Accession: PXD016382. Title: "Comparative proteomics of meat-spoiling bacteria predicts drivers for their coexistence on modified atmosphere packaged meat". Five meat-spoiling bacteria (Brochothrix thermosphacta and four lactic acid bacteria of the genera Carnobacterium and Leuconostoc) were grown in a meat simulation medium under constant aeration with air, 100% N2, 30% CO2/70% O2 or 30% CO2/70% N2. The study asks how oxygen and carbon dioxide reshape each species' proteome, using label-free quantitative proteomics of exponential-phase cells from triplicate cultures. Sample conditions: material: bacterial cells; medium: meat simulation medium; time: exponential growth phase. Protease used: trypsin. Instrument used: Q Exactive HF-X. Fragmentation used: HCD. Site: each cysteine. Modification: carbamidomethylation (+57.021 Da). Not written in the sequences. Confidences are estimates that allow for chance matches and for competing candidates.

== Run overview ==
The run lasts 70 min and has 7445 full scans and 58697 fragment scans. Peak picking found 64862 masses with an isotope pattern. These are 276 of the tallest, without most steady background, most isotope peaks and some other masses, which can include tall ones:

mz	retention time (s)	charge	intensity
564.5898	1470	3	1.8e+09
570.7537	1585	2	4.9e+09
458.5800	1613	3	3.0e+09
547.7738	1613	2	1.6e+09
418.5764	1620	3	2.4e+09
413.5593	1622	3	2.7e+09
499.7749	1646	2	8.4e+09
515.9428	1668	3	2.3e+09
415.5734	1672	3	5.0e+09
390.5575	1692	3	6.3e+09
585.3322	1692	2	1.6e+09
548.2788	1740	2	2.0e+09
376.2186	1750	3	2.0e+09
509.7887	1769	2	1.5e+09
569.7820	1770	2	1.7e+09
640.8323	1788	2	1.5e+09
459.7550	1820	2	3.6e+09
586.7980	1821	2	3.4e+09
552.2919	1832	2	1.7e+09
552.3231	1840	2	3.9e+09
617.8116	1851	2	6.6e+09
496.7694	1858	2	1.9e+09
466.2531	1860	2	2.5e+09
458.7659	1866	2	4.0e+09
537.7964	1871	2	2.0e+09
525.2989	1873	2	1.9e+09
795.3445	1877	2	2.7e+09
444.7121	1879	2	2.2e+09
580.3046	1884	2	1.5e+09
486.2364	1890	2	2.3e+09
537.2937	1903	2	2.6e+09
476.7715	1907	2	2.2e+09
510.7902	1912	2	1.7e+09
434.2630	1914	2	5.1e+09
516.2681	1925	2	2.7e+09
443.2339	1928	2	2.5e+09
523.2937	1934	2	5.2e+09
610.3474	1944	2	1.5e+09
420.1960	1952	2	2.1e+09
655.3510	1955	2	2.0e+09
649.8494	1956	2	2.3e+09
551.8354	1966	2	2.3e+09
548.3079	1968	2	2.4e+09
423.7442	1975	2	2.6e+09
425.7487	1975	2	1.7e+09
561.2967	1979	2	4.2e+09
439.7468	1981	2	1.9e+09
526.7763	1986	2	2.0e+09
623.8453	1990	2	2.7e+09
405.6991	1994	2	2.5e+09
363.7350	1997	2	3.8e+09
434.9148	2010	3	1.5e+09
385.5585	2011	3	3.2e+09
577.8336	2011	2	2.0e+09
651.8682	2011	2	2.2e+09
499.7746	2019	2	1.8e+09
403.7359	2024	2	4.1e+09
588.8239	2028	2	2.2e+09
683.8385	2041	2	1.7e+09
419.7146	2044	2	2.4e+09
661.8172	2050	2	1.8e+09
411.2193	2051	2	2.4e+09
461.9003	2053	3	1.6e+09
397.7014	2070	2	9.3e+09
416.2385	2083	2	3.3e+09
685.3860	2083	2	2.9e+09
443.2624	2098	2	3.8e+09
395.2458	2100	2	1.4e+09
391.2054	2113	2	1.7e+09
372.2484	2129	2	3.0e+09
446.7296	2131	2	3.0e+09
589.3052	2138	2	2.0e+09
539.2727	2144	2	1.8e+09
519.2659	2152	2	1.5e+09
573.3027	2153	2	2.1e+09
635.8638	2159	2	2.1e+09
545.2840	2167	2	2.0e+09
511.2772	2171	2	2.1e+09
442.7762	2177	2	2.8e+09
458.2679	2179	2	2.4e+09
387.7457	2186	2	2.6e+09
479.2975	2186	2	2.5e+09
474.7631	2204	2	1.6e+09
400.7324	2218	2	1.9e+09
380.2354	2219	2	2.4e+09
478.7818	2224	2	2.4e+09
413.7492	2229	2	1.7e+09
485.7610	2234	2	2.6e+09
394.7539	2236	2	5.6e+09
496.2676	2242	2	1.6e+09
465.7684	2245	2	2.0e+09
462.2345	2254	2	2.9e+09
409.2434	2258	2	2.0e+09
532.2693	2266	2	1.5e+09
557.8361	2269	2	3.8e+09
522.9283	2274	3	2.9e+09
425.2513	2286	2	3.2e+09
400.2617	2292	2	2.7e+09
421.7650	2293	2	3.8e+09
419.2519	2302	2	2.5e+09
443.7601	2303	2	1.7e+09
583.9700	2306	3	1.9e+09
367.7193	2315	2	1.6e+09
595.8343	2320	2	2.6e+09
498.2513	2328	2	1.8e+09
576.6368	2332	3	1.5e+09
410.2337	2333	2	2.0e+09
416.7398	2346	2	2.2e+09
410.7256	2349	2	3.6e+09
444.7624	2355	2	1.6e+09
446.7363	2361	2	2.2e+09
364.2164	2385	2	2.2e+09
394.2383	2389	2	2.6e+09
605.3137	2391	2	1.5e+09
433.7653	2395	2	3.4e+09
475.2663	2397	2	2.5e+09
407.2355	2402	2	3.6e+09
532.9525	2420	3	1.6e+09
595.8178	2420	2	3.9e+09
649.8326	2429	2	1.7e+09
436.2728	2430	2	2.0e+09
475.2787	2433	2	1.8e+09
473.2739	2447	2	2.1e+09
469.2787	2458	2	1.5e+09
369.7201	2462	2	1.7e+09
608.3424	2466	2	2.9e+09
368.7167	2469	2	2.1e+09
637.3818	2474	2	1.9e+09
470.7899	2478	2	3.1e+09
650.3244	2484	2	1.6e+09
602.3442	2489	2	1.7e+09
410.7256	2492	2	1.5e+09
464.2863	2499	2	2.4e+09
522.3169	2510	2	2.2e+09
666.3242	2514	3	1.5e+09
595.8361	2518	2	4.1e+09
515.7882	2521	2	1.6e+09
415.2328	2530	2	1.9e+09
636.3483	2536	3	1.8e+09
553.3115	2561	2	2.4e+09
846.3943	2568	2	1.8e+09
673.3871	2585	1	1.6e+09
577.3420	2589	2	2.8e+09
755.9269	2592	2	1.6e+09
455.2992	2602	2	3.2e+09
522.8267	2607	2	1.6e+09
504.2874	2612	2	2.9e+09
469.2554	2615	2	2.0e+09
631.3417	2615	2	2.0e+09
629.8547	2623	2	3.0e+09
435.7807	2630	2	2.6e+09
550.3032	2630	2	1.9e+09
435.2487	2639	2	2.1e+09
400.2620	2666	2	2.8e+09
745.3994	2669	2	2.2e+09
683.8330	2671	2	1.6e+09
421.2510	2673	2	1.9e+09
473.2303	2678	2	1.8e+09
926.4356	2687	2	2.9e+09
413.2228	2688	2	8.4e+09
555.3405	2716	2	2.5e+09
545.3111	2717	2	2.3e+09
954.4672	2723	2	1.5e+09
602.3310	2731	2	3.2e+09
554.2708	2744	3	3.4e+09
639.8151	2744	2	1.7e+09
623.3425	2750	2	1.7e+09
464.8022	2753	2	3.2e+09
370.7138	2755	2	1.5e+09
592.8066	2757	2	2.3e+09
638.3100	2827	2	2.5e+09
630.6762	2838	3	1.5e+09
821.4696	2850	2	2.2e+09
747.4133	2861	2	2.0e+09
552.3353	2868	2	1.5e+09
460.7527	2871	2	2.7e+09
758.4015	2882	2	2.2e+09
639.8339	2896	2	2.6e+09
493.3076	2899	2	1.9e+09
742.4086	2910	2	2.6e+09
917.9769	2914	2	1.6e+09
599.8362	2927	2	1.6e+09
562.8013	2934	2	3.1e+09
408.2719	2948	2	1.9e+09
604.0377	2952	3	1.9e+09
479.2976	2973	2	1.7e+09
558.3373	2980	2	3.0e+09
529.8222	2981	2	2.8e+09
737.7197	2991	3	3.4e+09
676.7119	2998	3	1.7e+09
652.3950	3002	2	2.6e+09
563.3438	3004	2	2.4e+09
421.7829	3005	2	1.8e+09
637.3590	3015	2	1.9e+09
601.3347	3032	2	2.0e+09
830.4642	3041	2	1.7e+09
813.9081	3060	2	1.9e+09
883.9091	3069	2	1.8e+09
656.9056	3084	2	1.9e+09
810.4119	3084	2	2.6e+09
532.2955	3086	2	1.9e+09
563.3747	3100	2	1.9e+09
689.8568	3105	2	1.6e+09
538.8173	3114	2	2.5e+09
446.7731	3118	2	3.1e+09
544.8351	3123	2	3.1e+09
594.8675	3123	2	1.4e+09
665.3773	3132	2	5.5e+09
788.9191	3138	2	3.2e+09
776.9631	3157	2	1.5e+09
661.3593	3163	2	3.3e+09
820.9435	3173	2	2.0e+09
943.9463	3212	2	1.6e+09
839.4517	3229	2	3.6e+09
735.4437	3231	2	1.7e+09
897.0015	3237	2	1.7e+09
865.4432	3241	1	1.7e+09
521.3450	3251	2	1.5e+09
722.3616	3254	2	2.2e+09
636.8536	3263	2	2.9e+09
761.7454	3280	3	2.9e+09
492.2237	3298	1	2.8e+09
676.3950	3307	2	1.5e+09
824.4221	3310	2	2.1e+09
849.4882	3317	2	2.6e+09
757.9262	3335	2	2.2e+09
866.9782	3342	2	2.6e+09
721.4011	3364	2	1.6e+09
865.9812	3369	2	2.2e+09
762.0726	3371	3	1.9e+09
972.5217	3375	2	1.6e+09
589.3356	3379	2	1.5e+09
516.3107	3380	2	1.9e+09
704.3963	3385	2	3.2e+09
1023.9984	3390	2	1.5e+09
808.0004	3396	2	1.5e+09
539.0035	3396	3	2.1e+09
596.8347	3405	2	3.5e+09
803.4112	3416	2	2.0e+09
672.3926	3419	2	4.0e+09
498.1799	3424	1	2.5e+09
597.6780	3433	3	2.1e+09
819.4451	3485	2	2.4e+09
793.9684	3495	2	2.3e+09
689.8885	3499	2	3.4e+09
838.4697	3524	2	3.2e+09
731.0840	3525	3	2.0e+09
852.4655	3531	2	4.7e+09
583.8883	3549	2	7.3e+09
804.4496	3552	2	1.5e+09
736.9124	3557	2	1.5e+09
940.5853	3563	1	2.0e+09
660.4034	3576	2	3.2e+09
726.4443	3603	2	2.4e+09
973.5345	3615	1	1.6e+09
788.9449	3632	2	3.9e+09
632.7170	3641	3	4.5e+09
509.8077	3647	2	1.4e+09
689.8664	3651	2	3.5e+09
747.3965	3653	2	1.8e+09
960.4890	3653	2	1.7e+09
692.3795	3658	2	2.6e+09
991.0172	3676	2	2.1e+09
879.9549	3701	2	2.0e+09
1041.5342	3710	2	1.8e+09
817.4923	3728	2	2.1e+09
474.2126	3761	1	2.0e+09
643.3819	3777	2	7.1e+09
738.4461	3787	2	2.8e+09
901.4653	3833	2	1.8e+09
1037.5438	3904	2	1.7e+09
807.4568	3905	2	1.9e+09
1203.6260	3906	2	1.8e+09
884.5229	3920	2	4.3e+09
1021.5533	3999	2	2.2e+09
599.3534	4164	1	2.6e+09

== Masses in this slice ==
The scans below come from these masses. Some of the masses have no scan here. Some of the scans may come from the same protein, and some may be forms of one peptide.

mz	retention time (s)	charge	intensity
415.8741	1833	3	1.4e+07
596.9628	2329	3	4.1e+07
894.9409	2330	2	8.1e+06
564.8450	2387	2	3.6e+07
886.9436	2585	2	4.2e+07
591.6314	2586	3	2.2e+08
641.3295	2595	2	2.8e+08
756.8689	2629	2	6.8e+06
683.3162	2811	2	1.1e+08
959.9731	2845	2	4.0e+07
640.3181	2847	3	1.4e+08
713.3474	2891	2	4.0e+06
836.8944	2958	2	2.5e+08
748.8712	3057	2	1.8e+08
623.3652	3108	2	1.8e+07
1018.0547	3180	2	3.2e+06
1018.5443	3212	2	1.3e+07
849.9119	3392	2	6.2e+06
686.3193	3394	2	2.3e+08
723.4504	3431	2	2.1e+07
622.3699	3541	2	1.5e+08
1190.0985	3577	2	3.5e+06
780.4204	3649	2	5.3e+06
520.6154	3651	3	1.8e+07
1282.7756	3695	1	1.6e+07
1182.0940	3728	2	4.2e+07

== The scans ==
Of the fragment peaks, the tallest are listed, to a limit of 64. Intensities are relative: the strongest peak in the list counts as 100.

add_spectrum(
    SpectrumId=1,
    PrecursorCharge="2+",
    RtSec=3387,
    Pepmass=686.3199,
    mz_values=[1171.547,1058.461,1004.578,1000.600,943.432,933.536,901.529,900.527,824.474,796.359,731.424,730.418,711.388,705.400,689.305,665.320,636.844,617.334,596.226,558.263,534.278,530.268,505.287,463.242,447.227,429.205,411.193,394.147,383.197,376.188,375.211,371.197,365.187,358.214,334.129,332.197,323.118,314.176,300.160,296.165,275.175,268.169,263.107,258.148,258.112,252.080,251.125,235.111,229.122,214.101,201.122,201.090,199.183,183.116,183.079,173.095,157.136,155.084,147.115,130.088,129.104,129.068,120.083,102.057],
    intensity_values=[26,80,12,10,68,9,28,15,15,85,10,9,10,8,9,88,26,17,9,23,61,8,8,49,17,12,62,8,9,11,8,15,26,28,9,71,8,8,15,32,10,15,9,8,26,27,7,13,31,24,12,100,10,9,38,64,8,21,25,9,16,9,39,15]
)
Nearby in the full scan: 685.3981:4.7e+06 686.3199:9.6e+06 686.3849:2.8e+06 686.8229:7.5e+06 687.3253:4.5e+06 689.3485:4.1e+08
Marked peaks: y1 +K at 147.115, y2 +Q at 275.175, y3 +G at 332.197, y4 +M at 463.242, y5 +A at 534.278, y6 +M at 665.320, y7 +M at 796.359, y8 +F at 943.432, y9 +D at 1058.461, y10 +L at 1171.547, b2 +EA at 201.090, b3 +L at 314.176, b4 +D at 429.205, y1-H2O at 129.104, y1-NH3 at 130.088, y2-NH3 at 258.148, b2-H2O at 183.079, b3-H2O at 296.165, b4-H2O at 411.193, b5-H2O at 558.263, b6-H2O at 689.305, a1 at 102.057, a2 at 173.095, internal LD at 229.122, internal DF-CO at 235.111, internal DF at 263.107, internal ALD at 300.160, internal MMA at 334.129, internal DFM at 394.147, internal ALDF at 447.227, immonium F at 120.083
Best candidate: EALDFMMAMGQK
ID confidence: confident
From: Dipeptidase PepV (CNY62_01645, A0A1D2LZC5)

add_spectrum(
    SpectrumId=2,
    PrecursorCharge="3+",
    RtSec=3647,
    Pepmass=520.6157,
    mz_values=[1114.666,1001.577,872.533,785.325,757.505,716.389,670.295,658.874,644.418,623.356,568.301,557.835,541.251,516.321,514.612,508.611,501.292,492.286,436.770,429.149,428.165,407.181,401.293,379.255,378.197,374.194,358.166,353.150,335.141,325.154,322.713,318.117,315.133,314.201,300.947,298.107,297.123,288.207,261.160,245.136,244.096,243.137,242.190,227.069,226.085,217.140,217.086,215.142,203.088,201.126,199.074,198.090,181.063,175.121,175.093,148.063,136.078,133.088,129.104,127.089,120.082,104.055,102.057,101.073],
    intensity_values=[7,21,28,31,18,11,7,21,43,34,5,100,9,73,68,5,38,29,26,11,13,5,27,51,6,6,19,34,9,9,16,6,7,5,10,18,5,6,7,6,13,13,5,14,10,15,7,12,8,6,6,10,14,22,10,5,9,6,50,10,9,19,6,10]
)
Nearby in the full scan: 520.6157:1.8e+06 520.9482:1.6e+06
Marked peaks: y1 +R at 175.121, y2 +L at 288.207, y3 +L at 401.293, y4 +D at 516.321, y5 +K at 644.418, y5 2+ at 322.713, y6 +L at 757.505, y6 2+ at 379.255, y7 +D at 872.533, y7 2+ at 436.770, y8 +E at 1001.577, y8 2+ at 501.292, y9 +L at 1114.666, y9 2+ at 557.835, y10 2+ +M at 623.356, y11 2+ +A at 658.874, y12 2+ +D at 716.389, b2 +QD at 244.096, b3 +A at 315.133, y5-NH3 2+ at 314.201, y8-H2O 2+ at 492.286, b2-H2O at 226.085, b2-NH3 at 227.069, b3-H2O at 297.123, b3-NH3 at 298.107, b4-H2O at 428.165, b4-NH3 at 429.149, b5-H2O at 541.251, b6-H2O at 670.295, b7-H2O at 785.325, a1 at 101.073, precursor-H2O 3+ at 514.612, internal AM-CO at 175.093, internal AM at 203.088, internal LE-CO at 215.142, internal ML-CO at 217.140, internal LK at 242.190, internal LE at 243.137, internal ML at 245.136, internal DAM at 318.117, internal LED at 358.166, immonium E at 102.057, immonium M at 104.055
Best candidate: QDAMLEDLKDLLR
ID confidence: confident
From: Dipeptidase PepV (CNY62_01645, A0A1D2LZC5)

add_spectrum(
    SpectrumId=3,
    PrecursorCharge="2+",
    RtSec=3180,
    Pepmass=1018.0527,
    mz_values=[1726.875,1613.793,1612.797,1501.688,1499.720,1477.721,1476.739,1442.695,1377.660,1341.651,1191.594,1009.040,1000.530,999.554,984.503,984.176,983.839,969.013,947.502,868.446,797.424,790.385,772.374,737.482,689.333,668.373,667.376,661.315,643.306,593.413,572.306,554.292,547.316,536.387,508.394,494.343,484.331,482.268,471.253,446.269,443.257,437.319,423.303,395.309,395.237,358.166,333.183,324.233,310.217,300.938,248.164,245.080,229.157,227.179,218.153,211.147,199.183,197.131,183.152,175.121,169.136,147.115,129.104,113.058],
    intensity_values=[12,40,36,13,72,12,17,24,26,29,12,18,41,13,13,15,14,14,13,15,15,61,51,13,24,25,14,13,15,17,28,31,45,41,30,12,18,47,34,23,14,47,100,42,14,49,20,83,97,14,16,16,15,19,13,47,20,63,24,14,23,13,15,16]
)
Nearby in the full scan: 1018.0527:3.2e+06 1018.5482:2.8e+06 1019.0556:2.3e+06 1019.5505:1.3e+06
Marked peaks: y1 +K at 147.115, y2 +T at 248.164, y3 +F at 395.237, y4 +S at 482.268, y6 +SV at 668.373, y7 +E at 797.424, y8 +A at 868.446, y13 at 1341.651, y14 +T at 1442.695, y15 +G at 1499.720, y16 +L at 1612.797, b2 +VP at 197.131, b3 +I at 310.217, b4 +I at 423.303, b5 +L at 536.387, b6 +G at 593.413, y1-H2O at 129.104, a2 at 169.136, a4 at 395.309, a5 at 508.394, precursor-H2O 2+ at 1009.040, internal PII at 324.233, internal PIIL at 437.319, internal PIILG at 494.343, y16 isotope at 1613.793
Best candidate: VPIILGTGSNNTAESVSFTK
ID confidence: confident
From: 4-hydroxy-tetrahydrodipicolinate synthase (dapA, A0A2X0RXX7)

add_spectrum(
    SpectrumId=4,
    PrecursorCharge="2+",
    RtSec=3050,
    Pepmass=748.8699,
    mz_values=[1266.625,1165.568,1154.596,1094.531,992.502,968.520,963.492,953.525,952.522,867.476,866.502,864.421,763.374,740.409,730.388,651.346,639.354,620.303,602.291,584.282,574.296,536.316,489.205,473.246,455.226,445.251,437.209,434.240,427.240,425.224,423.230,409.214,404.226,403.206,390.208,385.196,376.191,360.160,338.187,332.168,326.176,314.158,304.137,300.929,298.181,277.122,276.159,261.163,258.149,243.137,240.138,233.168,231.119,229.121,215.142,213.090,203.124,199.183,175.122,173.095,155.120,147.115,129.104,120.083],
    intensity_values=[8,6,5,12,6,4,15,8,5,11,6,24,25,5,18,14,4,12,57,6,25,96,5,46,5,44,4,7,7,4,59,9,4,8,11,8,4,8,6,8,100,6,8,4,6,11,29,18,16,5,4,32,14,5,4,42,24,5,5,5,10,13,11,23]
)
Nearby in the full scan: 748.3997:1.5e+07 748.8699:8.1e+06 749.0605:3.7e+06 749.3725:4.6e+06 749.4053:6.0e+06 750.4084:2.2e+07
Marked peaks: y1 +K at 147.115, y7 at 763.374, y8 +T at 864.421, y9 +V at 963.492, y10 +M at 1094.531, y11 +A at 1165.568, y12 +T at 1266.625, b2 +VM at 231.119, b3 +T at 332.168, b4 +A at 403.206, y1-H2O at 129.104, y9-H2O 2+ at 473.246, b3-H2O at 314.158, b4-H2O at 385.196, a2 at 203.124, internal VTP at 298.181, internal MTA at 304.137, internal PFD at 360.160, internal VTPF at 445.251, immonium F at 120.083
Best candidate: VMTAMVTPFDAEGK
ID confidence: probable
Close rivals: VMTAMVTPFDAGEK (unlikely)
Two adjacent residues could be the other way round.
From: 4-hydroxy-tetrahydrodipicolinate synthase (dapA, A0A2X0RXX7)

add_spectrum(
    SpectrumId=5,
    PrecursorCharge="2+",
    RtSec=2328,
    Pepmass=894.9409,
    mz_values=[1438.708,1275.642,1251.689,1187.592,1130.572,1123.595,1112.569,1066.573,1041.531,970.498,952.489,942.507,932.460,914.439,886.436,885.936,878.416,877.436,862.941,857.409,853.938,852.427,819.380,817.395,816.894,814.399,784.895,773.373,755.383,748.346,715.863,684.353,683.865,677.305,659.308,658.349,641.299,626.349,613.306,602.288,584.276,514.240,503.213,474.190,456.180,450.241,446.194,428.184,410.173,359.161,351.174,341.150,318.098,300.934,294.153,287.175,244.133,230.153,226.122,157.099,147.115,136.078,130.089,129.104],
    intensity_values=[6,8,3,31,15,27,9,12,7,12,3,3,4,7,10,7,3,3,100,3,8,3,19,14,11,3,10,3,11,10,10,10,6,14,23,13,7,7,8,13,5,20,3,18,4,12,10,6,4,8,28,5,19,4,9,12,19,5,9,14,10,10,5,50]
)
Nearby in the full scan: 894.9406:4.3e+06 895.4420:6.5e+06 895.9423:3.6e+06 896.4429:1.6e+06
Marked peaks: y1 +K at 147.115, y2 +M(+15.99) at 294.153, y3 +G at 351.174, y4 +Y at 514.240, y5 +Y at 677.305, y6 +A at 748.346, y7 +A at 819.380, y8 +I at 932.460, y10 +PT at 1130.572, y11 +G at 1187.592, y12 2+ +K at 658.349, y13 2+ +D at 715.863, y14 2+ +D at 773.373, y15 2+ +S at 816.894, b2 +GV at 157.099, b3 +S at 244.133, b4 +D at 359.161, b5 +D at 474.190, b6 +K at 602.288, b7 +G at 659.308, b9 +PT at 857.409, b10 +I at 970.498, b11 +A at 1041.531, b12 +A at 1112.569, b13 +Y at 1275.642, b14 +Y at 1438.708, y1-NH3 at 130.089, y2-CH4SO at 230.153, y3-CH4SO at 287.175, y4-CH4SO at 450.241, y5-CH4SO at 613.306, y7-CH4SO at 755.383, y10-CH4SO at 1066.573, y11-CH4SO at 1123.595, y12-CH4SO at 1251.689, y12-CH4SO 2+ at 626.349, y13-CH4SO 2+ at 683.865, y15-CH4SO 2+ at 784.895, b3-H2O at 226.122, b4-H2O at 341.150, b5-H2O at 456.180, b6-H2O at 584.276, b7-H2O at 641.299, b10-H2O at 952.489, a2 at 129.104, a5 at 446.194, a10 at 942.507, precursor-CH4SO 2+ at 862.941, precursor-H2O 2+ at 885.936, internal SDD at 318.098, immonium Y at 136.078, y15 2+ isotope at 817.395, precursor-H2O 2+ isotope at 886.436
Best candidate: GVSDDKGPTIAAYYGM(+15.99)K
ID confidence: confident
From: Dipeptidase PepV (CNY62_01645, A0A1D2LZC5)

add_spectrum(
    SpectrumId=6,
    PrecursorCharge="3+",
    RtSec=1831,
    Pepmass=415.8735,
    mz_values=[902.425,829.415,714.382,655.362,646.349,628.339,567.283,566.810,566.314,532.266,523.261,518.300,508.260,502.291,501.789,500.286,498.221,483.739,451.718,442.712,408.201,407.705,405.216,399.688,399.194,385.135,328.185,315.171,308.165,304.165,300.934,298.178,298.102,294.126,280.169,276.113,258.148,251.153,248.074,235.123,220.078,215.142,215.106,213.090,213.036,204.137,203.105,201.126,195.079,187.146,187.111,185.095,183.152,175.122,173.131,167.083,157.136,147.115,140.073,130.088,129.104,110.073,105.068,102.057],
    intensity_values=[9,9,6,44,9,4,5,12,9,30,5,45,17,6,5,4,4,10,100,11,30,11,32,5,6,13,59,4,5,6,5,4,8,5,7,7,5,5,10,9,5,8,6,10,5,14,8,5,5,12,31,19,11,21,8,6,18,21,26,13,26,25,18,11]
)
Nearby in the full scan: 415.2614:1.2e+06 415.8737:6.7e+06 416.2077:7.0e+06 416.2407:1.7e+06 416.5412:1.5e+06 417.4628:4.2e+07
Marked peaks: y1 +R at 175.122, y2 +E at 304.165, y3 +T at 405.216, y4 +L at 518.300, y5 +H at 655.362, y5 2+ at 328.185, y6 2+ +C at 408.201, y7 +S at 902.425, y7 2+ at 451.718, y8 2+ +I at 508.260, y4-H2O at 500.286, y6-H2O 2+ at 399.194, y6-NH3 2+ at 399.688, y7-H2O 2+ at 442.712, b2-H2O at 213.090, a1 at 102.057, a2 at 203.105, internal IS-CO at 173.131, internal TI-CO at 187.146, internal IS at 201.126, internal TI at 215.142, internal SC-CO at 220.078, internal SC at 248.074, internal HL at 251.153, internal CH at 298.102, internal SCH at 385.135, internal ISCH at 498.221, immonium H at 110.073
Best candidate: ETISCHLTER
ID confidence: confident
From: Ribosomal RNA small subunit methyltransferase E (rsmE, A0A1D2LUY4)

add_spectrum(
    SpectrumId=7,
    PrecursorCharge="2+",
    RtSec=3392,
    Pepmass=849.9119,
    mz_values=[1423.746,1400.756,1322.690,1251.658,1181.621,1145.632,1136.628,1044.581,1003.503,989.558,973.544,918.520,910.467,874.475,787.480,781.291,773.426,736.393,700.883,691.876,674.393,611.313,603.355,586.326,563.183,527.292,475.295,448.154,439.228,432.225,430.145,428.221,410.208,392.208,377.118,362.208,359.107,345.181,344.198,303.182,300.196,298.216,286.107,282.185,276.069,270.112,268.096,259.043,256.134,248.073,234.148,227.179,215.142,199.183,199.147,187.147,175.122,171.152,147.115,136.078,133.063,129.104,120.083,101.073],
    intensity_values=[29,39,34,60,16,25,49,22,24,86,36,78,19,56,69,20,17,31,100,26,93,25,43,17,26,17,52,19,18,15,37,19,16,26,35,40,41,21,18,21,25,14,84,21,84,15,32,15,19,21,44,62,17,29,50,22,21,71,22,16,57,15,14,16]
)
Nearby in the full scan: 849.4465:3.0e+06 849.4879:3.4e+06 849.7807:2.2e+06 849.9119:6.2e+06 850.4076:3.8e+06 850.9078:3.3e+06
Marked peaks: y1 +K at 147.115, y2 +S at 234.148, y3 +Q at 362.208, y4 +L at 475.295, y5 +Q at 603.355, y6 +A at 674.393, y7 +L at 787.480, y8 +M at 918.520, y9 +A at 989.558, y10 +F at 1136.628, y11 +D at 1251.658, y12 +A at 1322.690, y13 +T at 1423.746, b2 +DC at 276.069, b3 +T at 377.118, b4 +A at 448.154, b5 +D at 563.183, b7 +FA at 781.291, y1-H2O at 129.104, y3-H2O at 344.198, y3-NH3 at 345.181, y5-NH3 at 586.326, b3-H2O at 359.107, b4-H2O at 430.145, a2 at 248.073, immonium Q at 101.073, immonium F at 120.083
Best candidate: DCTADFAMLAQLQSK
ID confidence: confident
From: 4-hydroxy-tetrahydrodipicolinate synthase (dapA, A0A2X0RXX7)
Apparently also in the isolation window: LLAPGTTAVTELVEQR, charge 2, m/z 849.49; its peaks: y1 at 175.122, b2 at 227.179, b3 at 298.216, y2 at 303.182, y3 at 432.225, y6 at 773.426, y7 at 874.475, y8 at 973.544, y9 at 1044.581, y10 at 1145.632, y13 at 1400.756

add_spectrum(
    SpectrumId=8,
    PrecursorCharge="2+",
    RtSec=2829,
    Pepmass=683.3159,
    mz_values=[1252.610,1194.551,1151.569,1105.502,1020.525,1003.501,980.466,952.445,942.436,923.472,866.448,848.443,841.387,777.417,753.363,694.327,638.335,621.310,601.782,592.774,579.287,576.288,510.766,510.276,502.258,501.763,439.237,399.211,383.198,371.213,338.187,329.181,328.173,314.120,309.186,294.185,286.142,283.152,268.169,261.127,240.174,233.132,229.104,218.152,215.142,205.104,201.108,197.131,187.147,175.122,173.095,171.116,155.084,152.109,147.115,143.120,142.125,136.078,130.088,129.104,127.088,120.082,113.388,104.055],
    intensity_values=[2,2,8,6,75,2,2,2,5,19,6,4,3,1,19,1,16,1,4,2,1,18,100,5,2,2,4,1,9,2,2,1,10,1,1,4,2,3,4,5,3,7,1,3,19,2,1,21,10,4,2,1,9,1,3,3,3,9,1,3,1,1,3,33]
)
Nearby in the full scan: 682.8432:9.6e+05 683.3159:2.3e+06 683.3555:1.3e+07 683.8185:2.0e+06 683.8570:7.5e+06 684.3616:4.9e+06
Marked peaks: y1 +K at 147.115, y2 +A at 218.152, y5 +MTE at 579.287, y7 +FD at 841.387, y8 +T at 942.436, y9 +Y at 1105.502, y10 2+ +P at 601.782, b2 +YP at 261.127, y1-H2O at 129.104, y1-NH3 at 130.088, y10-H2O 2+ at 592.774, a2 at 233.132, immonium M at 104.055, immonium F at 120.082, immonium Y at 136.078
Best candidate: YPYTFDMTEAK
ID confidence: confident
From: Dipeptidase PepV (CNY62_01645, A0A1D2LZC5)

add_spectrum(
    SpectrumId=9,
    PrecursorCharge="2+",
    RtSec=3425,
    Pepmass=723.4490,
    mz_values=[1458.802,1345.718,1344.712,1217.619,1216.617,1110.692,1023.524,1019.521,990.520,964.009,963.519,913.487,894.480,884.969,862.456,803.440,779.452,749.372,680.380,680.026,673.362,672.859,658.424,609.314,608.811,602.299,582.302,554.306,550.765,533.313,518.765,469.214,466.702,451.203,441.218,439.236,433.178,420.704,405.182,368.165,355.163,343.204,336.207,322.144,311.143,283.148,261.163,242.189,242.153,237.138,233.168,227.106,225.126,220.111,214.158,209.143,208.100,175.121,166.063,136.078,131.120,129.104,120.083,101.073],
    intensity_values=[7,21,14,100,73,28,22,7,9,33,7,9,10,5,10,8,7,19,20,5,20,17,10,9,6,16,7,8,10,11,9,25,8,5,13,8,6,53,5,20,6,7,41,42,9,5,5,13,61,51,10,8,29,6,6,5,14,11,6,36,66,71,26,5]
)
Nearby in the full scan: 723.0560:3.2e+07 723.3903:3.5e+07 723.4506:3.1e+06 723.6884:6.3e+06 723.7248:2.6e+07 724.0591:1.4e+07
Marked peaks: y6 at 658.424, y10 at 1110.692, b2 +VH at 237.138, b3 +V at 336.207, a2 at 209.143
Best candidate: VHVPEILPLLTSK
ID confidence: likely
From: Ribosomal RNA small subunit methyltransferase E (rsmE, A0A1D2LUY4), if the peptide is right

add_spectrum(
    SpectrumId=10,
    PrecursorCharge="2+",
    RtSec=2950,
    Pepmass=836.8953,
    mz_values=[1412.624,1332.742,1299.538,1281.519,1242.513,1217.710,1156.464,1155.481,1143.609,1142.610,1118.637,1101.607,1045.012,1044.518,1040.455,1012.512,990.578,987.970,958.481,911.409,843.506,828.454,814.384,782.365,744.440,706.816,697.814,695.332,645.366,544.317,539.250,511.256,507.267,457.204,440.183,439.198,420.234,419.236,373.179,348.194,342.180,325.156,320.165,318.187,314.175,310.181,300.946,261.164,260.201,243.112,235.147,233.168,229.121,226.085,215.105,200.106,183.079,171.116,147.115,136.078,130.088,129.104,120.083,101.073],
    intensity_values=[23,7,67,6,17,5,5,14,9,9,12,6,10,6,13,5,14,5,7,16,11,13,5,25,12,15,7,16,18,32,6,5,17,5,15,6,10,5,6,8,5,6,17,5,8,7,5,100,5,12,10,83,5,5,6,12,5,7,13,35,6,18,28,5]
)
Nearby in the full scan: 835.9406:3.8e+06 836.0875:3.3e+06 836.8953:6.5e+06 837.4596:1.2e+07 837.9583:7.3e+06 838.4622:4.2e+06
Marked peaks: y1 +K at 147.115, y2 +L at 260.201, y3 +C at 420.234, y4 +S at 507.267, y6 +GM at 695.332, y7 +S at 782.365, y8 +E at 911.409, y9 +E at 1040.455, y10 +D at 1155.481, y11 +S at 1242.513, y12 +G at 1299.538, y13 +I at 1412.624, y13 2+ at 706.816, b2 +LF at 261.164, y1-H2O at 129.104, y1-NH3 at 130.088, y12-H2O at 1281.519, y13-H2O 2+ at 697.814, a2 at 233.168, internal IG at 171.116, internal FIG at 318.187, internal IGSD at 373.179, immonium F at 120.083
Best candidate: LFIGSDEESGMSCLK
ID confidence: confident
From: Dipeptidase PepV (CNY62_01645, A0A1D2LZC5)
Apparently also in the isolation window: QNVDVQFVVTPVNSK, charge 2, m/z 837.46; its peaks: b2 at 243.112, b3 at 342.180, y3 at 348.194, y5 at 544.317, y6 at 645.366, y7 at 744.440, y8 at 843.506, y9 at 990.578, y10 at 1118.637, y11 at 1217.710, y12 at 1332.742

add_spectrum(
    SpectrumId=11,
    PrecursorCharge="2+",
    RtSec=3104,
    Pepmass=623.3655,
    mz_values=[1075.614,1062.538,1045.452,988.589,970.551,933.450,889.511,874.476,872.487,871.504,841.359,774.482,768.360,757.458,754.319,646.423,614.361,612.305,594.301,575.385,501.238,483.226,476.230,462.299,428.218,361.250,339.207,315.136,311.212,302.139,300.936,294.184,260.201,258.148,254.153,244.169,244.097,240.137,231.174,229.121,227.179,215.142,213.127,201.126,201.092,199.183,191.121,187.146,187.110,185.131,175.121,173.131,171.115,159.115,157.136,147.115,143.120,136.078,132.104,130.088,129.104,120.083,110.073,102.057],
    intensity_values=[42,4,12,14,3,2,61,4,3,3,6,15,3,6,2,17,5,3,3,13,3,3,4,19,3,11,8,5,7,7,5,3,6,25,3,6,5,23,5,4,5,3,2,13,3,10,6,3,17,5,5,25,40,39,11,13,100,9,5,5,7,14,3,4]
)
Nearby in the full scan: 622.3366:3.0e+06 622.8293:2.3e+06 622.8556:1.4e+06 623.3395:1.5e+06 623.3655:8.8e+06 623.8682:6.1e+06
Marked peaks: y1 +K at 147.115, y2 +L at 260.201, y3 +T at 361.250, y4 +T at 462.299, y5 +L at 575.385, y6 +A at 646.423, y7 +Q at 774.482, y8 +D at 889.511, y9 +V at 988.589, y10 +S at 1075.614, b2 +GI at 171.115, b3 +S at 258.148, y1-H2O at 129.104, y1-NH3 at 130.088, y7-NH3 at 757.458, y8-H2O at 871.504, y8-NH3 at 872.487, b3-H2O at 240.137, b4-H2O at 339.207, a2 at 143.120, precursor-H2O 2+ at 614.361, internal AL-CO at 157.136, internal SV-CO at 159.115, internal IS-CO at 173.131, internal AL at 185.131, internal SV at 187.110, internal LT-CO at 187.146, internal IS at 201.126, internal LT at 215.142, internal DQ at 244.097, internal SVD at 302.139, internal DQA at 315.136, internal DQAL at 428.218
Best candidate: GISVDQALTTLK
ID confidence: confident
From: Transcriptional regulator ZurR (zur, A0A1D2K7K0)

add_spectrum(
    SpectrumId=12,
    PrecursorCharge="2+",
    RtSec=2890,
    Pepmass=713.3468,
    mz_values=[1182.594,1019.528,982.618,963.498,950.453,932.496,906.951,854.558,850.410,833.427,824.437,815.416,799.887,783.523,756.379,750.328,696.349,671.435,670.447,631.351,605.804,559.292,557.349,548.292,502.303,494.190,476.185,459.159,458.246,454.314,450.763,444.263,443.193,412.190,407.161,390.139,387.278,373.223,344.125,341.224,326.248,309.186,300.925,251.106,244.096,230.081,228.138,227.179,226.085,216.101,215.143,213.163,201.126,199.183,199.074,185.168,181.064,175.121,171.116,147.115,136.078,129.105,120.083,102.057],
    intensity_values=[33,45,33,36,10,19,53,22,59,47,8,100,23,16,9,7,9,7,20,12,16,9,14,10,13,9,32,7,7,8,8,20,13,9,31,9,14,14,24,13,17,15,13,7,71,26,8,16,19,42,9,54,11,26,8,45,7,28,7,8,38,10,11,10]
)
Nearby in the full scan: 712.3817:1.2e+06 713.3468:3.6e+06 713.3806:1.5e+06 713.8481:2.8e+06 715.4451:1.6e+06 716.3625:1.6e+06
Marked peaks: y1 +R at 175.121, y3 +LV at 387.278, y4 +D at 502.303, y5 +E at 631.351, y6 +W(+15.99) at 833.427, y7 +V at 932.496, y8 +S at 1019.528, y9 +Y at 1182.594, b2 +NE at 244.096, b3 +Y at 407.161, b4 +S at 494.190, y6-H2O at 815.416, b2-H2O at 226.085, b3-NH3 at 390.139, b4-H2O at 476.185, a2 at 216.101, internal LV-CO at 185.168, internal LV at 213.163, internal YS at 251.106, immonium E at 102.057, immonium Y at 136.078
Best candidate: NEYSVW(+15.99)EDLVR
ID confidence: probable
From: Dipeptidase PepV (CNY62_01645, A0A1D2LZC5)

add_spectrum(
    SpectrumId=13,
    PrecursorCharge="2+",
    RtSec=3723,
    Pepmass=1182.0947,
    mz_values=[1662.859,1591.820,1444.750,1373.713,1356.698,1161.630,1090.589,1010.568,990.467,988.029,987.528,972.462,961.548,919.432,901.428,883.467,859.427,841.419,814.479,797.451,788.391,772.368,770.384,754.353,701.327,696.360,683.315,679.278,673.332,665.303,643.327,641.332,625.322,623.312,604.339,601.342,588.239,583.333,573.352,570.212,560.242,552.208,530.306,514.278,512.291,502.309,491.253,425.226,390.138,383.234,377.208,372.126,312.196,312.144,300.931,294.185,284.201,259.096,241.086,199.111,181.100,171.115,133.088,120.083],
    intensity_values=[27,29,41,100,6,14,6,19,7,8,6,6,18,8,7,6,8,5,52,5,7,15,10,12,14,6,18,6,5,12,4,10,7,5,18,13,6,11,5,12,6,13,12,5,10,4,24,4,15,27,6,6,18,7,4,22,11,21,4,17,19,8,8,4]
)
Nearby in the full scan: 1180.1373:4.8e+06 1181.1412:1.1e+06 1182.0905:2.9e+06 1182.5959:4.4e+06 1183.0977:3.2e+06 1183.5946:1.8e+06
Marked peaks: y3 +TEK at 377.208, y4 +N at 491.253, y5 +I at 604.339, y7 +PI at 814.479, y8 +F at 961.548, y9 +E at 1090.589, y10 +A at 1161.630, y12 +PD at 1373.713, y13 +A at 1444.750, y14 +F at 1591.820, y15 +A at 1662.859, y18 2+ +PTI at 987.528, b2 +EE at 259.096, b3 +M at 390.138, b5 +PT at 588.239, b6 +I at 701.327, b7 +A at 772.368, b8 +F at 919.432, b9 +A at 990.467, y7-NH3 at 797.451, y12-NH3 at 1356.698, b2-H2O at 241.086, b3-H2O at 372.126, b6-H2O at 683.315, b7-H2O at 754.353, b8-H2O at 901.428, b9-H2O at 972.462, a5 at 560.242, a6 at 673.332, internal PT-CO at 171.115, internal PT-H2O at 181.100, internal PT at 199.111, internal PTI-H2O at 294.185, internal PTI at 312.196, internal PTIA at 383.234, internal PTIAF at 530.306, internal PTIAFA at 601.342, immonium F at 120.083, y18 2+ isotope at 988.029
Best candidate: EEMPTIAFAPDAEFPIINTEK
ID confidence: confident
From: Dipeptidase PepV (CNY62_01645, A0A1D2LZC5)

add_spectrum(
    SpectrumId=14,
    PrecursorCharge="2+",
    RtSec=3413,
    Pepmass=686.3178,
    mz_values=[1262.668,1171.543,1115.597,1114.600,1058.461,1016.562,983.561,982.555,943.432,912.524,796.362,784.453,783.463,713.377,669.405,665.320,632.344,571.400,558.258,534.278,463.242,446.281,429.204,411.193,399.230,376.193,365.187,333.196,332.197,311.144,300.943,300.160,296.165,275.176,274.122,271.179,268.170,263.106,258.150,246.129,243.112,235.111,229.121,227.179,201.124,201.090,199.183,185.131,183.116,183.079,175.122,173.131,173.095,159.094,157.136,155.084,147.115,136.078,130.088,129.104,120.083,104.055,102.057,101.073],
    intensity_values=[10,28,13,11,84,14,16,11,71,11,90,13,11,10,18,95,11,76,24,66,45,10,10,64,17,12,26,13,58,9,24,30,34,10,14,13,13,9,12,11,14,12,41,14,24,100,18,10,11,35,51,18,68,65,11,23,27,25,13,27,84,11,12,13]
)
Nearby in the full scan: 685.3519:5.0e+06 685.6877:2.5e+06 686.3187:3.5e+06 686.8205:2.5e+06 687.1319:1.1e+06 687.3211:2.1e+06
The same precursor as scan 1 and at about the same time. The peaks in common include that scan's y3, y4, y5, y6, y7, y8, y9 and y10.
Marked peaks: y1 +K at 147.115, y2 +Q at 275.176, y3 +G at 332.197, y4 +M at 463.242, y5 +A at 534.278, y6 +M at 665.320, y7 +M at 796.362, y8 +F at 943.432, y9 +D at 1058.461, y10 +L at 1171.543, b2 +EA at 201.090, b4 +LD at 429.204, y1-H2O at 129.104, y1-NH3 at 130.088, y2-NH3 at 258.150, b2-H2O at 183.079, b3-H2O at 296.165, b4-H2O at 411.193, b5-H2O at 558.258, a1 at 102.057, a2 at 173.095, internal AL-CO at 157.136, internal AL at 185.131, internal LD-CO at 201.124, internal LD at 229.121, internal DF-CO at 235.111, internal DF at 263.106, internal ALD at 300.160, internal LDF at 376.193, immonium Q at 101.073, immonium M at 104.055, immonium F at 120.083
Best candidate: EALDFMMAMGQK
ID confidence: confident
From: Dipeptidase PepV (CNY62_01645, A0A1D2LZC5)

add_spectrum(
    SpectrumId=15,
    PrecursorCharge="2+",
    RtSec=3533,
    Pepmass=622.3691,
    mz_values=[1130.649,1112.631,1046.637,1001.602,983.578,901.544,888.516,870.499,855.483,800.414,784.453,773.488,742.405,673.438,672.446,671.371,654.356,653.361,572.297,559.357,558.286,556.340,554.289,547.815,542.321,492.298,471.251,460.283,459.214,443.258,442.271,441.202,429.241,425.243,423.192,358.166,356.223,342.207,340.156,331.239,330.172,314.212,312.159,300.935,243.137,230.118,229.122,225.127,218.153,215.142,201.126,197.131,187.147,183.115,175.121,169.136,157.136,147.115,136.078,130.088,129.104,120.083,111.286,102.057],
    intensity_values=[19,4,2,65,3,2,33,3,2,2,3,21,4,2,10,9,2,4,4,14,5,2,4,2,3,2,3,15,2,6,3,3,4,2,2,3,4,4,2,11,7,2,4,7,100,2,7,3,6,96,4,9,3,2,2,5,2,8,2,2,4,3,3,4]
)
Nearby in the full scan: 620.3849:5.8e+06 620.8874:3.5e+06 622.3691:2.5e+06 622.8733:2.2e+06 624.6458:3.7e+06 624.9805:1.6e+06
Marked peaks: y1 +K at 147.115, y2 +A at 218.153, y3 +L at 331.239, y4 +E at 460.283, y5 +V at 559.357, y7 +TL at 773.488, y8 +D at 888.516, y9 +L at 1001.602, y10 +E at 1130.649, b2 +IE at 243.137, b3 +L at 356.223, b4 +D at 471.251, b5 +T at 572.297, b7 +LV at 784.453, y1-H2O at 129.104, y1-NH3 at 130.088, y2-NH3 at 201.126, y3-NH3 at 314.212, y4-H2O at 442.271, y4-NH3 at 443.258, y5-NH3 at 542.321, y8-H2O at 870.499, y9-H2O 2+ at 492.298, y10-H2O at 1112.631, b2-H2O at 225.127, b5-H2O at 554.289, a2 at 215.142, internal LD at 229.122, internal LDT-H2O at 312.159, internal LDT at 330.172, internal ELD-H2O at 340.156, internal LVE at 342.207, internal ELD at 358.166, internal DTLV at 429.241, internal ELDT at 459.214, immonium E at 102.057
Best candidate: IELDTLVELAK
ID confidence: confident
From: 4-hydroxy-tetrahydrodipicolinate synthase (dapA, A0A2X0RXX7)

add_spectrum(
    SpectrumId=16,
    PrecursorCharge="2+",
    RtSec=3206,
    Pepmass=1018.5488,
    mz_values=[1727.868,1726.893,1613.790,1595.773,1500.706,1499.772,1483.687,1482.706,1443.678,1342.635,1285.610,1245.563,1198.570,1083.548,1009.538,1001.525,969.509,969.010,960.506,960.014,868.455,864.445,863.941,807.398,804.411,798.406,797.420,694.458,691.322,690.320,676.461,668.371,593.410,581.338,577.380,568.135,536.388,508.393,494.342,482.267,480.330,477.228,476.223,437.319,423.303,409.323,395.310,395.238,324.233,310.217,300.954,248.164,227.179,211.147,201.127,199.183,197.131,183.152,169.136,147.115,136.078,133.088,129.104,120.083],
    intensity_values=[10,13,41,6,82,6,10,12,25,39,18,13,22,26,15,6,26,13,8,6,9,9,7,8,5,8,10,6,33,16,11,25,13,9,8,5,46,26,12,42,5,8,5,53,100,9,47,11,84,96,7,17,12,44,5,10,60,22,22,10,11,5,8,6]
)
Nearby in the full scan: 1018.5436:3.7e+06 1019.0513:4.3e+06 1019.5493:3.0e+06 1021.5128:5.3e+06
Relative to scan 3, this peptide measures about 0.99 Da heavier. Shared peaks include that scan's b6, y1, y2, y3, y4, y6, y7 and y8. Moved by the same mass: that scan's y13 to 1342.635, y14 to 1443.678, y15 to 1500.706, y16 to 1613.790.
Marked peaks: y1 +K at 147.115, y2 +T at 248.164, y3 +F at 395.238, y4 +S at 482.267, y5 +V at 581.338, y6 +S at 668.371, y7 +E at 797.420, y8 +A at 868.455, y9 +T at 969.509, y10 +N at 1083.548, y11 +N(+0.98) at 1198.570, y12 +S at 1285.610, y13 +G at 1342.635, y14 +T at 1443.678, y15 +G at 1500.706, y16 +L at 1613.790, y16 2+ at 807.398, y17 2+ +I at 863.941, y19 2+ +PI at 969.010, b2 +VP at 197.131, b3 +I at 310.217, b4 +I at 423.303, b5 +L at 536.388, b6 +G at 593.410, b7 +T at 694.458, y1-H2O at 129.104, y15-H2O at 1482.706, y15-NH3 at 1483.687, y16-H2O at 1595.773, y19-H2O 2+ at 960.014, y19-NH3 2+ at 960.506, a2 at 169.136, a4 at 395.310, a5 at 508.393, precursor-H2O 2+ at 1009.538, internal PI-CO at 183.152, internal II-CO at 199.183, internal PI at 211.147, internal II at 227.179, internal PII at 324.233, internal PIIL at 437.319, internal PIILG at 494.342, immonium F at 120.083, y17 2+ isotope at 864.445
Best candidate: VPIILGTGSN(+0.98)NTAESVSFTK
ID confidence: probable
From: 4-hydroxy-tetrahydrodipicolinate synthase (dapA, A0A2X0RXX7)

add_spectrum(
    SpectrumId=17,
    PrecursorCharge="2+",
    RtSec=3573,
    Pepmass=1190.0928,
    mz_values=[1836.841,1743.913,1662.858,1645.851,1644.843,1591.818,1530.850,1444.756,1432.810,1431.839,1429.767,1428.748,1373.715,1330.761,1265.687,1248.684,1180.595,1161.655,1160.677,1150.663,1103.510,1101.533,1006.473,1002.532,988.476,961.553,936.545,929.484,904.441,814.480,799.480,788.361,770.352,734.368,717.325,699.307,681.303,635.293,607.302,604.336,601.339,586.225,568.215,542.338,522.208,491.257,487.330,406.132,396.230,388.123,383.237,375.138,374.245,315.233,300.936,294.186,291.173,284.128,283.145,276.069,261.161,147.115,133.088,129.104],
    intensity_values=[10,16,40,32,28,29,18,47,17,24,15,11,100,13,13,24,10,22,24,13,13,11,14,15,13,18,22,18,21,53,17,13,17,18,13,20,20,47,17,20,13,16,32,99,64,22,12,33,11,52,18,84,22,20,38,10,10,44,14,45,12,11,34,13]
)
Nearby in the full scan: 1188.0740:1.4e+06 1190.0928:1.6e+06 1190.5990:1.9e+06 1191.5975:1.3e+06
Against scan 13, the neutral mass is about 16.00 Da heavier. Recurring here: that scan's y4, y5, y7, y8, y12, y13, y14 and y15. Moved by the same mass: scan 13's b3 to 406.132, b6 to 717.325, b7 to 788.361, b9 to 1006.473.
Marked peaks: y1 +K at 147.115, y4 +NTE at 491.257, y5 +I at 604.336, y7 +PI at 814.480, y8 +F at 961.553, y12 at 1373.715, y13 +A at 1444.756, y14 +F at 1591.818, y15 +A at 1662.858, b3 +EEM(+15.99) at 406.132, b6 +PTI at 717.325, b7 +A at 788.361, b9 +FA at 1006.473, b10 +P at 1103.510, y1-H2O at 129.104, y15-H2O at 1644.843, y15-NH3 at 1645.851, b3-H2O at 388.123, b5-H2O at 586.225, b6-H2O at 699.307, b7-H2O at 770.352, b9-H2O at 988.476, internal APD at 284.128, internal PTIA at 383.237, internal PTIAFA at 601.339
Best candidate: EEM(+15.99)PTIAFAPDAEFPIINTEK
ID confidence: confident
From: Dipeptidase PepV (CNY62_01645, A0A1D2LZC5)

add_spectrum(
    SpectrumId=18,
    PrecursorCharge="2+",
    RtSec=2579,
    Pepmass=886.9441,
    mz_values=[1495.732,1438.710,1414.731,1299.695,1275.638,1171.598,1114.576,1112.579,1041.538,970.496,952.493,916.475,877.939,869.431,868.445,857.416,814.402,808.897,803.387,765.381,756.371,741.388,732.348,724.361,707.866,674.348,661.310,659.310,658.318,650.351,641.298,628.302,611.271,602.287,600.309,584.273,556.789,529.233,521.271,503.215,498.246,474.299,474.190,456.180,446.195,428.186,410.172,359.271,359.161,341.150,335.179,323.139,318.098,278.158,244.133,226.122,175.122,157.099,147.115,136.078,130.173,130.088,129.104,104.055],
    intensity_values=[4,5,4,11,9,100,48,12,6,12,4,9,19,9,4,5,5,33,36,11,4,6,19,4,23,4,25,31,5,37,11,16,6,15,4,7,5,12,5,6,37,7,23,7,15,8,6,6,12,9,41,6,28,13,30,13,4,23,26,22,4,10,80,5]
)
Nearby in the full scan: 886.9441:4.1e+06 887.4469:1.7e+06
Compared with scan 5, this peptide measures about 15.99 Da lighter. Recurring here: that scan's b7, b9, b10, b11, b12, b13, b14 and y1. Shifted by that mass: scan 5's y2 to 278.158, y3 to 335.179, y4 to 498.246, y5 to 661.310, y6 to 732.348.
Marked peaks: y1 +K at 147.115, y2 +M at 278.158, y3 +G at 335.179, y4 +Y at 498.246, y5 +Y at 661.310, y6 +A at 732.348, y7 +A at 803.387, y8 +I at 916.475, y10 +PT at 1114.576, y11 +G at 1171.598, y12 +K at 1299.695, y12 2+ at 650.351, y13 +D at 1414.731, y13 2+ at 707.866, y14 2+ +D at 765.381, y15 2+ +S at 808.897, b2 +GV at 157.099, b3 +S at 244.133, b4 +D at 359.161, b5 +D at 474.190, b6 +K at 602.287, b7 +G at 659.310, b9 +PT at 857.416, b10 +I at 970.496, b11 +A at 1041.538, b11 2+ at 521.271, b12 +A at 1112.579, b12 2+ at 556.789, b13 +Y at 1275.638, b14 +Y at 1438.710, b15 +G at 1495.732, y1-NH3 at 130.088, y14-H2O 2+ at 756.371, b3-H2O at 226.122, b4-H2O at 341.150, b5-H2O at 456.180, b6-H2O at 584.273, b7-H2O at 641.298, b10-H2O at 952.493, a2 at 129.104, a5 at 446.195, precursor-H2O 2+ at 877.939, internal SDD at 318.098, immonium M at 104.055, immonium Y at 136.078
Best candidate: GVSDDKGPTIAAYYGMK
ID confidence: confident
From: Dipeptidase PepV (CNY62_01645, A0A1D2LZC5)

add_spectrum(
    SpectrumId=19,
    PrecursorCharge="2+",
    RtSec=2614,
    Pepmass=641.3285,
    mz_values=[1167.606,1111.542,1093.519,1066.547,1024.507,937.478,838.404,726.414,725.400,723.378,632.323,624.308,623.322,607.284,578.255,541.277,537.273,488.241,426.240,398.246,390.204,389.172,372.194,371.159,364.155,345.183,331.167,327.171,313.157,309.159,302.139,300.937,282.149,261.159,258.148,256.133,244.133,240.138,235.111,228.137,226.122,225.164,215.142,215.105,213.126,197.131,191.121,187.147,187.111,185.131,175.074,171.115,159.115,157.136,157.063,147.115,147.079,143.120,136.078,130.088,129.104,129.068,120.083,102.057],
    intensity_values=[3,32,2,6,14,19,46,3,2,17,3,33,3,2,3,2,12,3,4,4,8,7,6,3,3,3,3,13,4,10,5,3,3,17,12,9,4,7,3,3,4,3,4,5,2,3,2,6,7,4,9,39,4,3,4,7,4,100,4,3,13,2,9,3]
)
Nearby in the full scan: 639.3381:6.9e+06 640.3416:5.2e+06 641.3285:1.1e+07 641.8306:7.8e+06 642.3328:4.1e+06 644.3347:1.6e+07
Marked peaks: y1 +K at 147.115, y2 +N at 261.159, y3 +E at 390.204, y4 +F at 537.273, y5 +S at 624.308, y6 +V at 723.378, y7 +D at 838.404, y8 +V at 937.478, y9 +S at 1024.507, y10 +S at 1111.542, b2 +GI at 171.115, b3 +S at 258.148, b4 +S at 345.183, y1-H2O at 129.104, y1-NH3 at 130.088, y2-NH3 at 244.133, y3-H2O at 372.194, y5-NH3 at 607.284, b3-H2O at 240.138, b4-H2O at 327.171, b5-H2O at 426.240, a2 at 143.120, precursor-H2O 2+ at 632.323, internal SS-CO at 147.079, internal SS-H2O at 157.063, internal SV-CO at 159.115, internal SS at 175.074, internal SV at 187.111, internal VD at 215.105, internal SF at 235.111, internal SVD at 302.139, internal SFE at 364.155, internal SSVD at 389.172, immonium E at 102.057, immonium F at 120.083
Best candidate: GISSVDVSFENK
ID confidence: confident
From: Dipeptidase PepV (CNY62_01645, A0A1D2LZC5)

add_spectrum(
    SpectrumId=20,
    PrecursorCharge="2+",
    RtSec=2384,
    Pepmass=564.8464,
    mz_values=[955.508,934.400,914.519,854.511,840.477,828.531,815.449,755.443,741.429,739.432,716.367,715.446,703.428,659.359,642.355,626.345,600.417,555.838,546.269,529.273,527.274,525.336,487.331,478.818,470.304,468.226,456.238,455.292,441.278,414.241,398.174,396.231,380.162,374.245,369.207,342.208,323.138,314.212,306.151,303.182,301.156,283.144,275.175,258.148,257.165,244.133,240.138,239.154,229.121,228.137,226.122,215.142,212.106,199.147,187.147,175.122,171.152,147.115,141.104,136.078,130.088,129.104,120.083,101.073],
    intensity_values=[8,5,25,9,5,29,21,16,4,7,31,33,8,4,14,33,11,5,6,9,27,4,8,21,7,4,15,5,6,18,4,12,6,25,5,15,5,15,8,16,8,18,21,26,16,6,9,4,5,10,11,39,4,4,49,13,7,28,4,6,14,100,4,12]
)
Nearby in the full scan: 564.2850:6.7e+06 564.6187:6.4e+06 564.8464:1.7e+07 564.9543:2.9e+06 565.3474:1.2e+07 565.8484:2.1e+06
Marked peaks: y1 +K at 147.115, y2 +Q at 275.175, y3 +V at 374.245, y4 +I at 487.331, y5 +L at 600.417, y6 +D at 715.446, y7 +L at 828.531, y8 2+ +K at 478.818, b3 +GDK at 301.156, b4 +L at 414.241, b5 +D at 529.273, b6 +L at 642.355, b7 +I at 755.443, b8 +V at 854.511, y1-H2O at 129.104, y1-NH3 at 130.088, y2-H2O at 257.165, y2-NH3 at 258.148, y4-NH3 at 470.304, b3-H2O at 283.144, b4-H2O at 396.231, precursor-H2O 2+ at 555.838, internal LDL at 342.208, internal DLIV at 441.278, internal LDLI at 455.292, immonium Q at 101.073
Best candidate: GDKLDLIVQK
ID confidence: probable
From: Ribosomal RNA small subunit methyltransferase E (rsmE, A0A1D2LUY4)
Apparently also in the isolation window: TIVVGIQDQR, charge 2, m/z 564.83; its peaks: y1 at 175.122, b2 at 215.142, y2 at 303.182, b3 at 314.212, y4 at 546.269, y5 at 659.359, y7 at 815.449, y8 at 914.519

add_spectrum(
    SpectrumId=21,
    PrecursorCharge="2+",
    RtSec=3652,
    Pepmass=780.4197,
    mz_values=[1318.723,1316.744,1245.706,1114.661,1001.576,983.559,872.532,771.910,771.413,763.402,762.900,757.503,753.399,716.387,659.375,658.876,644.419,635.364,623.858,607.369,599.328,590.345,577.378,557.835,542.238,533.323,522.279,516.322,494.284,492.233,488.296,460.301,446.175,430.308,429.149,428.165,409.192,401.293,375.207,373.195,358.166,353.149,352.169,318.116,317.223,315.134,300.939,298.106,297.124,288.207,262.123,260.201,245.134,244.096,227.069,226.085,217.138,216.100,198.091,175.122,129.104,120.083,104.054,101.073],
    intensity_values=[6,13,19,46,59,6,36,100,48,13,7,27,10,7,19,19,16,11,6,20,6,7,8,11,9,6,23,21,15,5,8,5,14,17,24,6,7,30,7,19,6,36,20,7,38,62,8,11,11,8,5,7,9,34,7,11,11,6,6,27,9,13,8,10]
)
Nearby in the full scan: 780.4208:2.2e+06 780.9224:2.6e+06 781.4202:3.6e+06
Same neutral mass as scan 2, at another charge and at about the same time. Recurring here: that scan's y5, y6, y7, y8, y9, y9 2+, y11 2+ and y12 2+.
Marked peaks: y1 +R at 175.122, y2 +L at 288.207, y3 +L at 401.293, y4 +D at 516.322, y5 +K at 644.419, y6 +L at 757.503, y7 +D at 872.532, y8 +E at 1001.576, y9 +L at 1114.661, y9 2+ at 557.835, y10 +M at 1245.706, y11 +A at 1316.744, y11 2+ at 658.876, y12 2+ +D at 716.387, b2 +QD at 244.096, b3 +A at 315.134, b4 +M at 446.175, y8-H2O at 983.559, b2-H2O at 226.085, b2-NH3 at 227.069, b3-H2O at 297.124, b3-NH3 at 298.106, b4-H2O at 428.165, b4-NH3 at 429.149, b5-NH3 at 542.238, a1 at 101.073, a2 at 216.100, precursor-H2O 2+ at 771.413, precursor-NH3 2+ at 771.910, internal ML-CO at 217.138, internal ML at 245.134, internal DAM at 318.116, internal LED at 358.166, immonium M at 104.054, y11 2+ isotope at 659.375
Best candidate: QDAMLEDLKDLLR
ID confidence: confident
From: Dipeptidase PepV (CNY62_01645, A0A1D2LZC5)

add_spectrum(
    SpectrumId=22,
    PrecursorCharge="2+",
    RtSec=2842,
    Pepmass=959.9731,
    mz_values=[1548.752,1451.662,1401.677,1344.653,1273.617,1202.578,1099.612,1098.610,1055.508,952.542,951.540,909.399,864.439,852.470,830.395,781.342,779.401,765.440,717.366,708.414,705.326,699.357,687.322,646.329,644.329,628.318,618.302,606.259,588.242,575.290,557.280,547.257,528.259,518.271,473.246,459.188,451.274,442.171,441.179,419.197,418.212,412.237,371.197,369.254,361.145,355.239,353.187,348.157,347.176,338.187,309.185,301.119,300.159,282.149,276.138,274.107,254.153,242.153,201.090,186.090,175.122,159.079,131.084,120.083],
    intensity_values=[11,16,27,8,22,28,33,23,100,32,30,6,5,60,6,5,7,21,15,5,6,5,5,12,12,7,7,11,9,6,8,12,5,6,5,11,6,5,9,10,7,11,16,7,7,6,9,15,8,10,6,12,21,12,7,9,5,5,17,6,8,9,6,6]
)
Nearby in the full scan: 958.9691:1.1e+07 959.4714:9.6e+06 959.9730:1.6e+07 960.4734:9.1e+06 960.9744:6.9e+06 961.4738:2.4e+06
Marked peaks: y3 +HQK at 412.237, y5 +TM at 644.329, y7 +AD at 830.395, y10 +PGA at 1055.508, y10 2+ at 528.259, y11 +F at 1202.578, y12 +A at 1273.617, y13 +A at 1344.653, y14 +G at 1401.677, y15 +F at 1548.752, b2 +EA at 201.090, b3 +V at 300.159, b4 +A at 371.197, b5 +F at 518.271, b6 +G at 575.290, b7 +A at 646.329, b8 +A at 717.366, b9 +F at 864.439, b3-H2O at 282.149, b4-H2O at 353.187, b6-H2O at 557.280, b7-H2O at 628.318, b8-H2O at 699.357, internal AVA at 242.153, internal AFG at 276.138, internal AFGA at 347.176, immonium F at 120.083
Best candidate: EAVAFGAAFPGAADTMHQK
ID confidence: confident
From: Dipeptidase PepV (CNY62_01645, A0A1D2LZC5)

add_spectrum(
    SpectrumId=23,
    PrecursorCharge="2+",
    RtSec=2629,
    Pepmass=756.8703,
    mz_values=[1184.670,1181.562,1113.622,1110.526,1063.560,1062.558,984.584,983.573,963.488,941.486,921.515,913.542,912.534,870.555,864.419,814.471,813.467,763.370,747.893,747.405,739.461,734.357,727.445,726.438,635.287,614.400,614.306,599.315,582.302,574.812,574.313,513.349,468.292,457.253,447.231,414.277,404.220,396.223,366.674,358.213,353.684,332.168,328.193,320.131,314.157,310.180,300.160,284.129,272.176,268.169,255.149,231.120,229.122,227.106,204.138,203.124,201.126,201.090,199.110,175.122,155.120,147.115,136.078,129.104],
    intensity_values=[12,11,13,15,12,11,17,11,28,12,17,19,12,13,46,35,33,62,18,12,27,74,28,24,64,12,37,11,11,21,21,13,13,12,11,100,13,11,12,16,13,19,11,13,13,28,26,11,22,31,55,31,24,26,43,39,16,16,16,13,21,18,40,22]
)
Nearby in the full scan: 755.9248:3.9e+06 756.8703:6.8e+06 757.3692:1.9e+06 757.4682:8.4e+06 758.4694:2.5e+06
Relative to scan 4, the neutral mass is about 16.00 Da heavier. The peaks in common include scan 4's b2, b3, y1, y7, y8 and y9. Shifted by that mass: scan 4's y10 to 1110.526, y11 to 1181.562.
Marked peaks: y1 +K at 147.115, y2 +G at 204.138, y4 +AE at 404.220, y7 +PFD at 763.370, y8 +T at 864.419, y9 +V at 963.488, y10 +M(+15.99) at 1110.526, y11 +A at 1181.562, b2 +VM at 231.120, b3 +T at 332.168, y1-H2O at 129.104, b3-H2O at 314.157, a2 at 203.124, internal TAM(+15.99) at 320.131
Best candidate: VMTAM(+15.99)VTPFDAEGK
ID confidence: confident
From: 4-hydroxy-tetrahydrodipicolinate synthase (dapA, A0A2X0RXX7)
Apparently also in the isolation window: EVVAEAVSPAAAAAVR, charge 2, m/z 755.93; its peaks: y1 at 175.122, b2 at 229.122, b3 at 328.193, y8 at 726.438, y9 at 813.467, y10 at 912.534, y11 at 983.573

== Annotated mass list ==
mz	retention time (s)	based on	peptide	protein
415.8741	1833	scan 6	ETISCHLTER	rsmE
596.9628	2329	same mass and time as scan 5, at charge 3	GVSDDKGPTIAAYYGM(+15.99)K	Dipeptidase PepV (A0A1D2LZC5)
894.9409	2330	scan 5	GVSDDKGPTIAAYYGM(+15.99)K	Dipeptidase PepV (A0A1D2LZC5)
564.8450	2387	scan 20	GDKLDLIVQK	rsmE
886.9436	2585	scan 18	GVSDDKGPTIAAYYGMK	Dipeptidase PepV (A0A1D2LZC5)
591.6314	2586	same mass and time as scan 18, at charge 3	GVSDDKGPTIAAYYGMK	Dipeptidase PepV (A0A1D2LZC5)
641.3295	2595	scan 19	GISSVDVSFENK	Dipeptidase PepV (A0A1D2LZC5)
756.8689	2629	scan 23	VMTAM(+15.99)VTPFDAEGK	dapA
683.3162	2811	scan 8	YPYTFDMTEAK	Dipeptidase PepV (A0A1D2LZC5)
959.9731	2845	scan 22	EAVAFGAAFPGAADTMHQK	Dipeptidase PepV (A0A1D2LZC5)
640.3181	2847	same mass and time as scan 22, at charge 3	EAVAFGAAFPGAADTMHQK	Dipeptidase PepV (A0A1D2LZC5)
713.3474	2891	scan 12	NEYSVW(+15.99)EDLVR	Dipeptidase PepV (A0A1D2LZC5)
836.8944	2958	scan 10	LFIGSDEESGMSCLK	Dipeptidase PepV (A0A1D2LZC5)
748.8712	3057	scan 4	VMTAMVTPFDAEGK	dapA
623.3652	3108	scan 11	GISVDQALTTLK	zur
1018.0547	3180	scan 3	VPIILGTGSNNTAESVSFTK	dapA
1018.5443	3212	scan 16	VPIILGTGSN(+0.98)NTAESVSFTK	dapA
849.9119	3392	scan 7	DCTADFAMLAQLQSK	dapA
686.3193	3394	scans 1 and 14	EALDFMMAMGQK	Dipeptidase PepV (A0A1D2LZC5)
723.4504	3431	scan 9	VHVPEILPLLTSK (uncertain)	rsmE, if the peptide is right
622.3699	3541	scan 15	IELDTLVELAK	dapA
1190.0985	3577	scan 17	EEM(+15.99)PTIAFAPDAEFPIINTEK	Dipeptidase PepV (A0A1D2LZC5)
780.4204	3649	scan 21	QDAMLEDLKDLLR	Dipeptidase PepV (A0A1D2LZC5)
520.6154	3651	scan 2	QDAMLEDLKDLLR	Dipeptidase PepV (A0A1D2LZC5)
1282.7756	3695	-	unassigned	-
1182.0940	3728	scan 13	EEMPTIAFAPDAEFPIINTEK	Dipeptidase PepV (A0A1D2LZC5)

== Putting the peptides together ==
- Scans 1, 2, 5, 8, 10, 12, 13, 14, 17, 18, 19, 21 and 22: 9 peptides of Dipeptidase PepV (CNY62_01645, A0A1D2LZC5). These scans cover residues 14-26, 48-59, 116-132, 147-161, 167-199, 352-362 and 425-454 of its 468 residues.
- Scans 3, 4, 7, 15, 16 and 23: 4 peptides of 4-hydroxy-tetrahydrodipicolinate synthase (dapA, A0A2X0RXX7). These scans cover residues 6-19, 72-91, 144-154 and 163-177 of its 294 residues.
- Scans 6 and 20: 2 peptides of Ribosomal RNA small subunit methyltransferase E (rsmE, A0A1D2LUY4). These scans cover residues 58-67 and 87-96 of its 248 residues. Scan 9 may belong here too.